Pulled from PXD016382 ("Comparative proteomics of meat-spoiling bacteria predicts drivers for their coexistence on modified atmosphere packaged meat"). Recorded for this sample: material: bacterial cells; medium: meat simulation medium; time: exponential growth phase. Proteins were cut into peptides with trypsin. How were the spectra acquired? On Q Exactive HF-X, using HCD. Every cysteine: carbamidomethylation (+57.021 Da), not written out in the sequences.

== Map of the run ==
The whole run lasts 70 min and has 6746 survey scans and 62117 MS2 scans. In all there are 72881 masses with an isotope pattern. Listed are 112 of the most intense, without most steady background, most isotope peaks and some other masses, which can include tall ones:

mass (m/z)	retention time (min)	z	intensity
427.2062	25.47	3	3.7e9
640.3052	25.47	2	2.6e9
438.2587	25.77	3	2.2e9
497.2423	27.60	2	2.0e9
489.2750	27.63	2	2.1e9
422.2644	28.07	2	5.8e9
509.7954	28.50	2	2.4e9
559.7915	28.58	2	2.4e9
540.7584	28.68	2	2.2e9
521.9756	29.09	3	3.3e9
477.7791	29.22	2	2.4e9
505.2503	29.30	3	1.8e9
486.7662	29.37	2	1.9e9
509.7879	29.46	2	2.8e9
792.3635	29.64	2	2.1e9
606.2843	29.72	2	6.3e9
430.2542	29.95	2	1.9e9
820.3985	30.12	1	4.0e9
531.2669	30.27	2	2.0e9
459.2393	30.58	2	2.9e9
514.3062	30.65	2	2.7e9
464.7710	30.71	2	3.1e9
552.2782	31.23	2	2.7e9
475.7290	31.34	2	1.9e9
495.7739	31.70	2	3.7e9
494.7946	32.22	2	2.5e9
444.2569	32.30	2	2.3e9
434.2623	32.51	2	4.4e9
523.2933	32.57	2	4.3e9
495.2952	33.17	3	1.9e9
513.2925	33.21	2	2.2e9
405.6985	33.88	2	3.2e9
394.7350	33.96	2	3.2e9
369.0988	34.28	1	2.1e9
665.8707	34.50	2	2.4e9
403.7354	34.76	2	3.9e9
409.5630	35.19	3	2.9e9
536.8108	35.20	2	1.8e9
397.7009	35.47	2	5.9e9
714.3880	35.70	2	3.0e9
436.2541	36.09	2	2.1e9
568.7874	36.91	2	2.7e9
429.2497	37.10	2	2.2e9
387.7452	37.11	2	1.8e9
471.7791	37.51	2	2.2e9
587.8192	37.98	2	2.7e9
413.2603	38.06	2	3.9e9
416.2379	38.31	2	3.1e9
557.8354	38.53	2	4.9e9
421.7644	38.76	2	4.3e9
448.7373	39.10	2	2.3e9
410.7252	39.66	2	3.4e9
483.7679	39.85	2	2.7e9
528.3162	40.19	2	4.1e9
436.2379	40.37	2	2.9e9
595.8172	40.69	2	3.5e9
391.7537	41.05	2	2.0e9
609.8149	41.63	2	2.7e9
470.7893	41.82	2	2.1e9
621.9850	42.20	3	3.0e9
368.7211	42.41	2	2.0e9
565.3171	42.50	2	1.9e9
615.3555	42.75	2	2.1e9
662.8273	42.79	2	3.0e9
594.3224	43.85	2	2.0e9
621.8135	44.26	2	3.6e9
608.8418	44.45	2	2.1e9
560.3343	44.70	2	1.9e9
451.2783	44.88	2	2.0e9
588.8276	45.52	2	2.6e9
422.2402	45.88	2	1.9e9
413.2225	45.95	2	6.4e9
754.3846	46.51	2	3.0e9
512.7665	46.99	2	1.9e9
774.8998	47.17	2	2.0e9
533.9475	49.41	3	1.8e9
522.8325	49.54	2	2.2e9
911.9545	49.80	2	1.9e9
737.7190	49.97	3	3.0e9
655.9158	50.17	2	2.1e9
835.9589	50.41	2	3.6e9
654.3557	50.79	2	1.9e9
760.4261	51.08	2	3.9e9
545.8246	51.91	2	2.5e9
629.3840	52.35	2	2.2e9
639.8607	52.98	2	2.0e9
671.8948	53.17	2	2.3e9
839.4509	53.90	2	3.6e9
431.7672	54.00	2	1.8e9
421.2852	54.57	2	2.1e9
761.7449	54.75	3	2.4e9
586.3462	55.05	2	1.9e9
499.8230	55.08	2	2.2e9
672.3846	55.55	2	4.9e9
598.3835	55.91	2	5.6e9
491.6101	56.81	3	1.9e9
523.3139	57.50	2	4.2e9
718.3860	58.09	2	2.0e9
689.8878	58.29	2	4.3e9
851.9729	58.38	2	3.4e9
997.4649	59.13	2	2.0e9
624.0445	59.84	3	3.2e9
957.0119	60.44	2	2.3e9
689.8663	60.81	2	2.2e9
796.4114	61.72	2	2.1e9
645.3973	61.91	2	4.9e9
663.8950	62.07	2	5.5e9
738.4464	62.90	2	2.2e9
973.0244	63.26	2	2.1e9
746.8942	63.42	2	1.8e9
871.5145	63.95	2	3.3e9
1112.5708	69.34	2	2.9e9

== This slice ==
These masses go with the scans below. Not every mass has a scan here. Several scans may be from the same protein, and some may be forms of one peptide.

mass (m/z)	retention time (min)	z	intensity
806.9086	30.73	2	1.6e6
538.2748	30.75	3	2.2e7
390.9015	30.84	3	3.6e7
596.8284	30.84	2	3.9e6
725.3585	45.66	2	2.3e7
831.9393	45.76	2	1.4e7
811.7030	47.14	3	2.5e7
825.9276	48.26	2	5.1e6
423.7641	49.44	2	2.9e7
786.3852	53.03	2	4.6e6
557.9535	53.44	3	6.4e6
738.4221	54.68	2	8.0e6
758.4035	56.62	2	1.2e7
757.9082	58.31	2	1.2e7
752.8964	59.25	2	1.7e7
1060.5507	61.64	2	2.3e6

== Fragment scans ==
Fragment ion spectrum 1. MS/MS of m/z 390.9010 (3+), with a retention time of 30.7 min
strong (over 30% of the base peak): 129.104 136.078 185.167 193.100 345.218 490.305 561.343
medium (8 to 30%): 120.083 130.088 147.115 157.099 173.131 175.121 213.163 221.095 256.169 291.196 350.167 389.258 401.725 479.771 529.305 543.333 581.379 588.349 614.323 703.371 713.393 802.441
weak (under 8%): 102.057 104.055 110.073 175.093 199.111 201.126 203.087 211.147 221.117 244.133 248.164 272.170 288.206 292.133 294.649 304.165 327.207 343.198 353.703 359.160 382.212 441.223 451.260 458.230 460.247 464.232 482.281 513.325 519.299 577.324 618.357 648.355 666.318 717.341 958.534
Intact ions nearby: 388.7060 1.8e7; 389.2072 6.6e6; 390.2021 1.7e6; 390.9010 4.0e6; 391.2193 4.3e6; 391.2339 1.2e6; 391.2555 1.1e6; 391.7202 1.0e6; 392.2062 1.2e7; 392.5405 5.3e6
Interpretation: IVGVVDKDPTK
ID confidence: very strong
What each peak is:
- 129.104: y1-H2O
- 130.088: y1-NH3
- 147.115: y1
- 185.167: a2
- 213.163: b2
- 248.164: y2
- 256.169: internal VGV
- 327.207: y3-H2O
- 345.218: y3
- 359.160: internal DKD
- 401.725: y7^2+
- 451.260: y8^2+
- 458.230: internal VDKD
- 460.247: y4
- 479.771: y9^2+
- 529.305: y10^2+
- 588.349: y5
- 703.371: y6
- 802.441: y7
- 958.534: y9
Probable co-eluting peptide: GYATITR, charge 2, m/z 391.22; its peaks: y1 175.121, b2 221.095, b3 292.133, y3 389.258, y4 490.305, y5 561.343

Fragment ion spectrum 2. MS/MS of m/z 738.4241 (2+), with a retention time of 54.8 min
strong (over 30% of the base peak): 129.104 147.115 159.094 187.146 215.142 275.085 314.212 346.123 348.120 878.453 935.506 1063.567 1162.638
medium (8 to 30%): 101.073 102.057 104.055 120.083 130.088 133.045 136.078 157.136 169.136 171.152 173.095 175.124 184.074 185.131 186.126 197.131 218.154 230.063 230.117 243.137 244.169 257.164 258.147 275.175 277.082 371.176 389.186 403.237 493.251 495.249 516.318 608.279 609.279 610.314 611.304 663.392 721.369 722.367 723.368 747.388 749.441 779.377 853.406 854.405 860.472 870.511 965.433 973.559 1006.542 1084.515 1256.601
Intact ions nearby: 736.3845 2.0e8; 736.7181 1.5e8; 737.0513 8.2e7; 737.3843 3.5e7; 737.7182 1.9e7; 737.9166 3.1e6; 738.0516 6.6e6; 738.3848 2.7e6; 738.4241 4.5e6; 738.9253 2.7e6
Interpretation: TLVVGAGEGGSIFLR
ID confidence: strong
What each peak is:
- 102.057: imm(E)
- 120.083: imm(F)
- 175.124: y1
- 187.146: a2
- 197.131: b2-H2O
- 215.142: b2
- 258.147: internal GSI
- 314.212: b3
- 749.441: y7
- 860.472: y8-H2O
- 935.506: y9
- 1006.542: y10
- 1063.567: y11
- 1162.638: y12

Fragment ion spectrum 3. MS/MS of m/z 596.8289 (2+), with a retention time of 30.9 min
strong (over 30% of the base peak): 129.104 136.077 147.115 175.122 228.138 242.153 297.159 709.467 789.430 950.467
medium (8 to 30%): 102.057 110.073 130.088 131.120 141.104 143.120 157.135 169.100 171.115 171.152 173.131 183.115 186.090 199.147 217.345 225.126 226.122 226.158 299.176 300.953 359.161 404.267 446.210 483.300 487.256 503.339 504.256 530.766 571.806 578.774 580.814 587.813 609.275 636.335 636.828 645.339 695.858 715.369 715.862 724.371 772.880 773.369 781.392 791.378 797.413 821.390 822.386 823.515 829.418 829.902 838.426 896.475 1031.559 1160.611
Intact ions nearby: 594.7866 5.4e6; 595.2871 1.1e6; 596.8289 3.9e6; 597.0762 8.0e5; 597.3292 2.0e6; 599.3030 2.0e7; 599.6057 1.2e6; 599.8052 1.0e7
Interpretation: PAQVYHAAAHK
ID confidence: strong
What each peak is:
- 110.073: imm(H)
- 129.104: y1-H2O
- 130.088: y1-NH3
- 136.077: imm(Y)
- 141.104: a2
- 147.115: y1
- 169.100: b2
- 297.159: b3
- 299.176: internal AQV
- 504.256: y9-NH3^2+
- 587.813: p-H2O^2+
- 797.413: y7
- 821.390: b8-NH3
- 822.386: b8-NH3 isotope
- 838.426: b8
- 896.475: y8

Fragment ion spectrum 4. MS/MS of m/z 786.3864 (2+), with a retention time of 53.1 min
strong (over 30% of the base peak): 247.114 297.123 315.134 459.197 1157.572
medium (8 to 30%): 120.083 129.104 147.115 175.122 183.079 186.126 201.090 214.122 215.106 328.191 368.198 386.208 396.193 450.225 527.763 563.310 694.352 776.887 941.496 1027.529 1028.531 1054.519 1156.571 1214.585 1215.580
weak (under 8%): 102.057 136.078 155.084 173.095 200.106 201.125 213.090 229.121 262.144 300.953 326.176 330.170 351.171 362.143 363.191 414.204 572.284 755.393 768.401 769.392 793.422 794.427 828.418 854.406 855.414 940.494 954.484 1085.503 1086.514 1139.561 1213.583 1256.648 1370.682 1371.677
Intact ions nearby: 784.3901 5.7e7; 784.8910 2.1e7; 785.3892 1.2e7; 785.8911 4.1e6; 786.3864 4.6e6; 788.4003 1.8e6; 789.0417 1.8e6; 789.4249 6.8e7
Interpretation: EANVESFVMISTDK picked at isotope +2
ID confidence: very strong
What each peak is:
- 102.057: a1
- 120.083: imm(F)
- 129.104: y1-H2O
- 147.115: y1
- 173.095: a2
- 183.079: b2-H2O
- 201.090: b2
- 262.144: y2
- 297.123: b3-H2O
- 315.134: b3
- 363.191: y3
- 386.208: a4
- 396.193: b4-H2O
- 414.204: b4
- 450.225: y4
- 563.310: y5
- 694.352: y6
- 793.422: y7
- 794.427: y7 isotope
- 940.494: y8
- 941.496: y8 isotope
- 1027.529: y9
- 1028.531: y9 isotope
- 1156.571: y10
- 1157.572: y10 isotope

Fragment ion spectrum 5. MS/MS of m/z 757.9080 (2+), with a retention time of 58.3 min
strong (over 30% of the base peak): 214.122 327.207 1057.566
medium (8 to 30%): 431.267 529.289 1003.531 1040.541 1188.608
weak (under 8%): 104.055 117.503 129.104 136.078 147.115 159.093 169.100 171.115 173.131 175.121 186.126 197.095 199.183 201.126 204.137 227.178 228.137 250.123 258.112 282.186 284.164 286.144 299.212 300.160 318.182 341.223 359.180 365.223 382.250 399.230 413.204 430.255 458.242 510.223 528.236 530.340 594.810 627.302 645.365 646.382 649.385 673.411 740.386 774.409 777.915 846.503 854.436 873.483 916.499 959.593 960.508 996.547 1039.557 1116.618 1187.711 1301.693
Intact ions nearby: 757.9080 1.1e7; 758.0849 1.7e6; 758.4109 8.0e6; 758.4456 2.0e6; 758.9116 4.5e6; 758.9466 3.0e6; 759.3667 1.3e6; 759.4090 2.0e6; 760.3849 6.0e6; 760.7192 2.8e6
Interpretation: VNLMPSVEDVLNGK
ID confidence: very strong
What each peak is:
- 104.055: imm(M)
- 129.104: y1-H2O
- 147.115: y1
- 186.126: a2
- 197.095: b2-NH3
- 204.137: y2
- 214.122: b2
- 228.137: internal NL
- 284.164: internal PSV
- 299.212: a3
- 318.182: y3
- 327.207: b3
- 359.180: internal NLM
- 431.267: y4
- 528.236: internal PSVED
- 529.289: y10^2+
- 530.340: y5
- 594.810: y11^2+
- 627.302: internal PSVEDV
- 645.365: y6
- 774.409: y7
- 873.483: y8
- 960.508: y9
- 1039.557: y10-H2O
- 1040.541: y10-NH3
- 1057.566: y10
- 1188.608: y11
- 1301.693: y12
Probable co-eluting peptide: TVQEVLTVASLVEK, charge 2, m/z 758.45; its peaks: b2 201.126, y6 646.382, y8 846.503, y9 959.593, y11 1187.711

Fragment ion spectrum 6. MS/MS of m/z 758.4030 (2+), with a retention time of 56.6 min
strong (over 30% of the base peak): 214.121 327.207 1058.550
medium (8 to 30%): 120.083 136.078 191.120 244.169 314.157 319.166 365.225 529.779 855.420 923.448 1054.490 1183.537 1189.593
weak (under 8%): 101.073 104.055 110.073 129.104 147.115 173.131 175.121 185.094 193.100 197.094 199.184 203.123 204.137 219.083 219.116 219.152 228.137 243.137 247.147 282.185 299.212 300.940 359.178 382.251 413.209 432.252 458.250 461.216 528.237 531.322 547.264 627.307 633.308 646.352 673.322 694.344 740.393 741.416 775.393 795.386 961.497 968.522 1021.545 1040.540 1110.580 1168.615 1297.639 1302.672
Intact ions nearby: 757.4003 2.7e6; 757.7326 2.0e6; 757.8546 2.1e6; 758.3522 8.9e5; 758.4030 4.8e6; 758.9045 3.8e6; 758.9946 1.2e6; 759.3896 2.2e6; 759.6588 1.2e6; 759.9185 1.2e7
Relative to scan 5, this peptide measures about 0.99 Da heavier. The peaks in common include that scan's b2, b3, y1 and y2. Shifted by that mass: that scan's y3 to 319.166, y4 to 432.252, y5 to 531.322, y6 to 646.352, y7 to 775.393.
Interpretation: VNLMPSVEDVLN[Deamidated]GK
ID confidence: very strong
What each peak is:
- 104.055: imm(M)
- 129.104: y1-H2O
- 147.115: y1
- 185.094: internal PS
- 197.094: b2-NH3
- 204.137: y2
- 214.121: b2
- 228.137: internal NL
- 299.212: a3
- 319.166: y3
- 327.207: b3
- 359.178: internal NLM
- 413.209: internal PSVE
- 432.252: y4
- 458.250: b4
- 528.237: internal PSVED
- 529.779: y10^2+
- 531.322: y5
- 627.307: internal PSVEDV
- 646.352: y6
- 775.393: y7
- 961.497: y9
- 1040.540: y10-H2O
- 1058.550: y10
- 1189.593: y11
- 1302.672: y12

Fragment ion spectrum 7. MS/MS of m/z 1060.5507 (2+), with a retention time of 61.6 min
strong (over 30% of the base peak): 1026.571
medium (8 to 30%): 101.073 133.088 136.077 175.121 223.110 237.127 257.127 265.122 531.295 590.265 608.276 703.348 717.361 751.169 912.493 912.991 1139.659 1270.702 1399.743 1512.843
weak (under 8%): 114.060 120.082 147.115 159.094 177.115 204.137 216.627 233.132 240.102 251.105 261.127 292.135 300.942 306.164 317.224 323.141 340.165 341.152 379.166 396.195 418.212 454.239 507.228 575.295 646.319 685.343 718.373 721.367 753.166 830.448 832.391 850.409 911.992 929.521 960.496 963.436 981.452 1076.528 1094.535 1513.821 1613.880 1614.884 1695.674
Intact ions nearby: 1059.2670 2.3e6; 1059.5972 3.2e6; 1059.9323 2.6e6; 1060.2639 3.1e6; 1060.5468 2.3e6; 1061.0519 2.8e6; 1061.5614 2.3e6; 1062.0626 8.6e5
Interpretation: SYQQTIEMIPVIADIQDR
ID confidence: very strong
What each peak is:
- 101.073: imm(Q)
- 136.077: imm(Y)
- 175.121: y1
- 223.110: a2
- 251.105: b2
- 257.127: internal QQ
- 292.135: internal YQ
- 379.166: b3
- 418.212: y3
- 507.228: b4
- 531.295: y4
- 590.265: b5-H2O
- 608.276: b5
- 646.319: y5
- 703.348: b6-H2O
- 717.361: y6
- 721.367: b6
- 830.448: y7
- 832.391: b7-H2O
- 850.409: b7
- 912.493: y8-NH3
- 929.521: y8
- 963.436: b8-H2O
- 981.452: b8
- 1026.571: y9
- 1076.528: b9-H2O
- 1094.535: b9
- 1139.659: y10
- 1270.702: y11
- 1399.743: y12
- 1512.843: y13
- 1613.880: y14
- 1614.884: y14 isotope

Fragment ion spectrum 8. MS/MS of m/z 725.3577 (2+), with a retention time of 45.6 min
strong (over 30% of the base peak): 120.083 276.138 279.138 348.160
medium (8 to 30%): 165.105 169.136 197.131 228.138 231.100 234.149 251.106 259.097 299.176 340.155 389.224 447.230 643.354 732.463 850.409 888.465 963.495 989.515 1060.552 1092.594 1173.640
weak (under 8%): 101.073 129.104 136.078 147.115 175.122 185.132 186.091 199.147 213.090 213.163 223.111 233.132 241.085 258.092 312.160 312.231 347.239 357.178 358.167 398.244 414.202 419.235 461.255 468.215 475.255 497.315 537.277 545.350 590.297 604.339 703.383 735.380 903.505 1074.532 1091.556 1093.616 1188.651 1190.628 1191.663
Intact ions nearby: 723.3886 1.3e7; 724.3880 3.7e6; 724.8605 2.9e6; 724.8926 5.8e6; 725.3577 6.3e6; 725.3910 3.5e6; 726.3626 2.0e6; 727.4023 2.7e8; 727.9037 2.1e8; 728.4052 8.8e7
Interpretation: EEVQLDMEQISK picked at isotope +1
ID confidence: very strong
What each peak is:
- 101.073: imm(Q)
- 129.104: y1-H2O
- 147.115: y1
- 231.100: a2
- 234.149: y2
- 241.085: b2-H2O
- 259.097: b2
- 340.155: b3-H2O
- 358.167: b3
- 468.215: b4-H2O
- 537.277: y9-H2O^2+
- 604.339: y5
- 735.380: y6
- 850.409: y7
- 963.495: y8
- 1074.532: y9-NH3
- 1091.556: y9
- 1190.628: y10

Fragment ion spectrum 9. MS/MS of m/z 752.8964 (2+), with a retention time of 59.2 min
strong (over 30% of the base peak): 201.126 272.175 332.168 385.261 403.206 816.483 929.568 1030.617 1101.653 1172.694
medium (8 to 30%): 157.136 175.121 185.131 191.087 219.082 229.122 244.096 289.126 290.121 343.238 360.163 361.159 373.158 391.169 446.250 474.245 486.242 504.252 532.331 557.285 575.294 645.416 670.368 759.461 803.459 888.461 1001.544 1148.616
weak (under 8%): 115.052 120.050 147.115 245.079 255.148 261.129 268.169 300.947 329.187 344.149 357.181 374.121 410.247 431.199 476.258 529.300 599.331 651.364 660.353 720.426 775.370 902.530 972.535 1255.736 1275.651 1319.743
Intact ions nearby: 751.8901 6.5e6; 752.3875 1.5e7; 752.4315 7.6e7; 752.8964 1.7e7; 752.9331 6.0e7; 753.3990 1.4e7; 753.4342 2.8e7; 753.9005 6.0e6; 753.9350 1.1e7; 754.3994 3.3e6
Interpretation: GGEIFILDMGEPVK
ID confidence: strong
What each peak is:
- 115.052: b2
- 147.115: y1
- 244.096: b3
- 329.187: a4
- 343.238: y3
- 357.181: b4
- 476.258: a5
- 486.242: b5-H2O
- 504.252: b5
- 529.300: y5
- 599.331: b6-H2O
- 660.353: y6
- 775.370: y7
- 888.461: y8
- 1001.544: y9
- 1148.616: y10
Probable co-eluting peptide: AIM[Oxidation]AATLGNLFIPR, charge 2, m/z 752.43; its peaks: y1 175.121, b2 185.131, y2 272.175, b3 332.168, y3 385.261, b4 403.206, b5 474.245, y4 532.331, b6 575.294, y5 645.416, y6 759.461, y7 816.483, y8 929.568, b10 972.535, y9 1030.617, y10 1101.653, y11 1172.694

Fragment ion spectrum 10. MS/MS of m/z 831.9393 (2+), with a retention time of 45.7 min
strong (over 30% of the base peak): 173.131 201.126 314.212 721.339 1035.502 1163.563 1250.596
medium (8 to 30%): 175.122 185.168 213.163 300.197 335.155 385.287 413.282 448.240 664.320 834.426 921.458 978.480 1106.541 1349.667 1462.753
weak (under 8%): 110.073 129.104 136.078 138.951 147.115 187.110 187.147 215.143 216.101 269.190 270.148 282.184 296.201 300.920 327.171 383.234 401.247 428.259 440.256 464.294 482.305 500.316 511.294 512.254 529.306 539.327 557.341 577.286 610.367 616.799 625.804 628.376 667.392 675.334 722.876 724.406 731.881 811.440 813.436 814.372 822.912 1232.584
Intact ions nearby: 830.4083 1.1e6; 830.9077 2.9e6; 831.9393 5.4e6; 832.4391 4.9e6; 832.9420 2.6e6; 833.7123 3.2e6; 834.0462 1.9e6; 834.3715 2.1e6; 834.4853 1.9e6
Interpretation: TVLVSGAGGSIGSEICR
ID confidence: very strong
What each peak is:
- 173.131: a2
- 175.122: y1
- 185.168: internal VL-CO
- 187.110: internal VS
- 201.126: b2
- 213.163: internal VL
- 216.101: internal SGA
- 282.184: internal LVS-H2O
- 296.201: b3-H2O
- 300.197: internal LVS
- 314.212: b3
- 335.155: y2
- 385.287: a4
- 413.282: b4
- 448.240: y3
- 482.305: b5-H2O
- 500.316: b5
- 539.327: b6-H2O
- 557.341: b6
- 577.286: y4
- 610.367: b7-H2O
- 616.799: y13-H2O^2+
- 625.804: y13^2+
- 628.376: b7
- 664.320: y5
- 667.392: b8-H2O
- 675.334: y14^2+
- 721.339: y6
- 722.876: y15-H2O^2+
- 724.406: b9-H2O
- 731.881: y15^2+
- 811.440: b10-H2O
- 834.426: y7
- 921.458: y8
- 978.480: y9
- 1035.502: y10
- 1106.541: y11
- 1163.563: y12
- 1232.584: y13-H2O
- 1250.596: y13
- 1349.667: y14
- 1462.753: y15

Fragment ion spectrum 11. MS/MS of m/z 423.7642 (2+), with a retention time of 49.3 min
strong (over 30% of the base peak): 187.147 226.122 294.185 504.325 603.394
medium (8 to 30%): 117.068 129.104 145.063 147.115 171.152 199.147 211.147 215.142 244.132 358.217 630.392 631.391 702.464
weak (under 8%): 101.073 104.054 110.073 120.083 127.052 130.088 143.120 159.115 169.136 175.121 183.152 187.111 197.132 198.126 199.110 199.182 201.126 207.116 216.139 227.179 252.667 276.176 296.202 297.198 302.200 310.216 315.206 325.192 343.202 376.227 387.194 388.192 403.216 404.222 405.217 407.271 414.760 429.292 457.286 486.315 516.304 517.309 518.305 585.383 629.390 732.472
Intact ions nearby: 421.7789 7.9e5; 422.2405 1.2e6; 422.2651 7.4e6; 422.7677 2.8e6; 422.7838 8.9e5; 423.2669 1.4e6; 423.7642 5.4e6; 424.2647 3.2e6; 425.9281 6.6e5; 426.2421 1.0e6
Interpretation: GSVVPLFK
ID confidence: very strong
What each peak is:
- 117.068: a2
- 120.083: imm(F)
- 127.052: b2-H2O
- 129.104: y1-H2O
- 130.088: y1-NH3
- 145.063: b2
- 147.115: y1
- 159.115: internal SV-CO
- 169.136: internal VP-CO
- 171.152: internal VV-CO
- 183.152: internal PL-CO
- 187.111: internal SV
- 197.132: internal VP
- 199.147: internal VV
- 211.147: internal PL
- 216.139: a3
- 226.122: b3-H2O
- 244.132: b3
- 252.667: y4^2+
- 276.176: y2-H2O
- 294.185: y2
- 296.202: internal VVP
- 302.200: y5^2+
- 310.216: internal VPL
- 315.206: a4
- 325.192: b4-H2O
- 343.202: b4
- 358.217: internal PLF
- 407.271: y3
- 414.760: p-H2O^2+
- 457.286: internal VPLF
- 486.315: y4-H2O
- 504.325: y4
- 603.394: y5
- 702.464: y6

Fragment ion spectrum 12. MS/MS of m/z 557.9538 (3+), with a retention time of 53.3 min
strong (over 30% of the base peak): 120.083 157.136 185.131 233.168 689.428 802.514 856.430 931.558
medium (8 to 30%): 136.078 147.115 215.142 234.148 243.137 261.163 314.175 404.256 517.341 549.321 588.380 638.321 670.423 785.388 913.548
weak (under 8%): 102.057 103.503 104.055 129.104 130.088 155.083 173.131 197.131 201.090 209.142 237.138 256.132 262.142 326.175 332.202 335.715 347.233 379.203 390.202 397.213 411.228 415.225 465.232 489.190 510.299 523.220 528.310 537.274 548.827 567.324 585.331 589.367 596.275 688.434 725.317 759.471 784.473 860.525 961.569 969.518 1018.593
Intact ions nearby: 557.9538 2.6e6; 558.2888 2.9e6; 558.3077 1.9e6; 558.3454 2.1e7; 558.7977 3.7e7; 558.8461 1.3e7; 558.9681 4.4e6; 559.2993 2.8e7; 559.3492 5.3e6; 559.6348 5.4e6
Interpretation: HVPMMEYNPIEALK
ID confidence: strong
What each peak is:
- 102.057: imm(E)
- 104.055: imm(M)
- 129.104: y1-H2O
- 130.088: y1-NH3
- 136.078: imm(Y)
- 147.115: y1
- 209.142: a2
- 237.138: b2
- 335.715: y6^2+
- 465.232: b4
- 596.275: b5
- 670.423: y6
- 725.317: b6
- 784.473: y7

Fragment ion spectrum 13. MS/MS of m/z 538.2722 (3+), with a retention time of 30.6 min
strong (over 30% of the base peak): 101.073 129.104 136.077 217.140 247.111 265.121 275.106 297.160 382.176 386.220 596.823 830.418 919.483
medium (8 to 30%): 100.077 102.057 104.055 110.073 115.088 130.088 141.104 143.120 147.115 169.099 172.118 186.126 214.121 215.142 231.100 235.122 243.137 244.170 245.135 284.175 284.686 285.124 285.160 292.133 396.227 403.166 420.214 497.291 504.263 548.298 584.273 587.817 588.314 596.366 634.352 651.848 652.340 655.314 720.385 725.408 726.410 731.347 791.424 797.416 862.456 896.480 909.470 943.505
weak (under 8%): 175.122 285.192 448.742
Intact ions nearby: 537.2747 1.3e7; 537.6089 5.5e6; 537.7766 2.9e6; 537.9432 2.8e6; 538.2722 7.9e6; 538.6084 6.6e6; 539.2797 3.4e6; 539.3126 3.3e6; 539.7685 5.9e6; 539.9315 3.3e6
Compared with scan 3, this peptide measures about 420.15 Da heavier. The peaks in common include scan 3's y1, y7 and y8.
Interpretation: EYQPAQVYHAAAHK
ID confidence: very strong
What each peak is:
- 101.073: imm(Q)
- 102.057: a1
- 110.073: imm(H)
- 129.104: y1-H2O
- 130.088: y1-NH3
- 136.077: imm(Y)
- 147.115: y1
- 214.121: internal AAA
- 265.121: a2
- 275.106: b2-H2O
- 284.175: y2
- 297.160: internal QPA
- 396.227: internal PAQV
- 403.166: b3-H2O
- 448.742: y8^2+
- 497.291: y5
- 504.263: y9-NH3^2+
- 548.298: y10^2+
- 588.314: y11-NH3^2+
- 596.823: y11^2+
- 634.352: y6
- 652.340: y12-NH3^2+
- 797.416: y7
- 896.480: y8

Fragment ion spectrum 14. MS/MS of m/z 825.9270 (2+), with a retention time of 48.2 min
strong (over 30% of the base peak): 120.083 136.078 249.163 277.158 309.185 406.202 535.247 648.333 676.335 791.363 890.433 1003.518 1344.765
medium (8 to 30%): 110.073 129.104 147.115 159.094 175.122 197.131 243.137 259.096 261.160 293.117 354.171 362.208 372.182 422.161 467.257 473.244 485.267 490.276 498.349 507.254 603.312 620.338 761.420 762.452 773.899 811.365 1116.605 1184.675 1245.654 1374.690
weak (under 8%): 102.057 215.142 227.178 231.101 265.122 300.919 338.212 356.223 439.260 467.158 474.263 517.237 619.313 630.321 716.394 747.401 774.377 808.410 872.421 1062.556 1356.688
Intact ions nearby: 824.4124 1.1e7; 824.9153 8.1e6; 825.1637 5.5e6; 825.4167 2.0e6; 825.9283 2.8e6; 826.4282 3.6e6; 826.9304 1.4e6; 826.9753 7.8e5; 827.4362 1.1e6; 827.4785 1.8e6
Interpretation: LYEELLVDGEQTNK
ID confidence: very strong
What each peak is:
- 102.057: imm(E)
- 129.104: y1-H2O
- 136.078: imm(Y)
- 147.115: y1
- 215.142: internal EL-CO
- 227.178: internal LL
- 231.101: internal EE-CO
- 243.137: internal EL
- 249.163: a2
- 259.096: internal EE
- 261.160: y2
- 265.122: internal YE-CO
- 277.158: b2
- 293.117: internal YE
- 338.212: internal ELL-H2O
- 354.171: internal EEL-H2O
- 356.223: internal ELL
- 362.208: y3
- 372.182: internal EEL
- 406.202: b3
- 422.161: internal YEE
- 473.244: y4-NH3
- 485.267: internal EELL
- 507.254: a4
- 517.237: b4-H2O
- 535.247: b4
- 619.313: y5
- 620.338: a5
- 630.321: b5-H2O
- 648.333: b5
- 676.335: y6
- 761.420: b6
- 791.363: y7
- 872.421: y8-H2O
- 890.433: y8
- 1003.518: y9
- 1116.605: y10
- 1245.654: y11
- 1356.688: y12-H2O
- 1374.690: y12

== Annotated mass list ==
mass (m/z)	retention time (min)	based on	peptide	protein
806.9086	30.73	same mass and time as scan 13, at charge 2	EYQPAQVYHAAAHK	Polysaccharide biosynthesis protein (A0A2R7ZYX8)
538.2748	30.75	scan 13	EYQPAQVYHAAAHK	Polysaccharide biosynthesis protein (A0A2R7ZYX8)
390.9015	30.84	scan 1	IVGVVDKDPTK	Polysaccharide biosynthesis protein (A0A2R7ZYX8)
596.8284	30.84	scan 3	PAQVYHAAAHK	Polysaccharide biosynthesis protein (A0A2R7ZYX8)
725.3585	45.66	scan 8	EEVQLDMEQISK picked at isotope +1	Polysaccharide biosynthesis protein (A0A2R7ZYX8)
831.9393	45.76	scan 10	TVLVSGAGGSIGSEICR	Polysaccharide biosynthesis protein (A0A2R7ZYX8)
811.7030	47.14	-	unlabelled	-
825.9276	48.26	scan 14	LYEELLVDGEQTNK	Polysaccharide biosynthesis protein (A0A2R7ZYX8)
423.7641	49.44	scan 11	GSVVPLFK	Polysaccharide biosynthesis protein (A0A2R7ZYX8)
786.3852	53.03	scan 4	EANVESFVMISTDK picked at isotope +2	Polysaccharide biosynthesis protein (A0A2R7ZYX8)
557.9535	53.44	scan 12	HVPMMEYNPIEALK	Polysaccharide biosynthesis protein (A0A2R7ZYX8)
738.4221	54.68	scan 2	TLVVGAGEGGSIFLR	Polysaccharide biosynthesis protein (A0A2R7ZYX8)
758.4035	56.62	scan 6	VNLMPSVEDVLN[Deamidated]GK	Polysaccharide biosynthesis protein (A0A2R7ZYX8)
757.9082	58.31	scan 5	VNLMPSVEDVLNGK	Polysaccharide biosynthesis protein (A0A2R7ZYX8)
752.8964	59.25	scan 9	GGEIFILDMGEPVK	Polysaccharide biosynthesis protein (A0A2R7ZYX8)
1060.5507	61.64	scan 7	SYQQTIEMIPVIADIQDR	Polysaccharide biosynthesis protein (A0A2R7ZYX8)

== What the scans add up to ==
- Scans 1, 2, 3, 4, 5, 6, 7, 8, 9, 10, 11, 12, 13 and 14: 13 peptides of Polysaccharide biosynthesis protein (CKN69_01930, A0A2R7ZYX8). These scans cover residues 143-157, 168-178, 233-246, 264-275, 281-297, 327-344, 353-380, 395-408, 451-458, 497-510 and 542-555 of its 603 residues.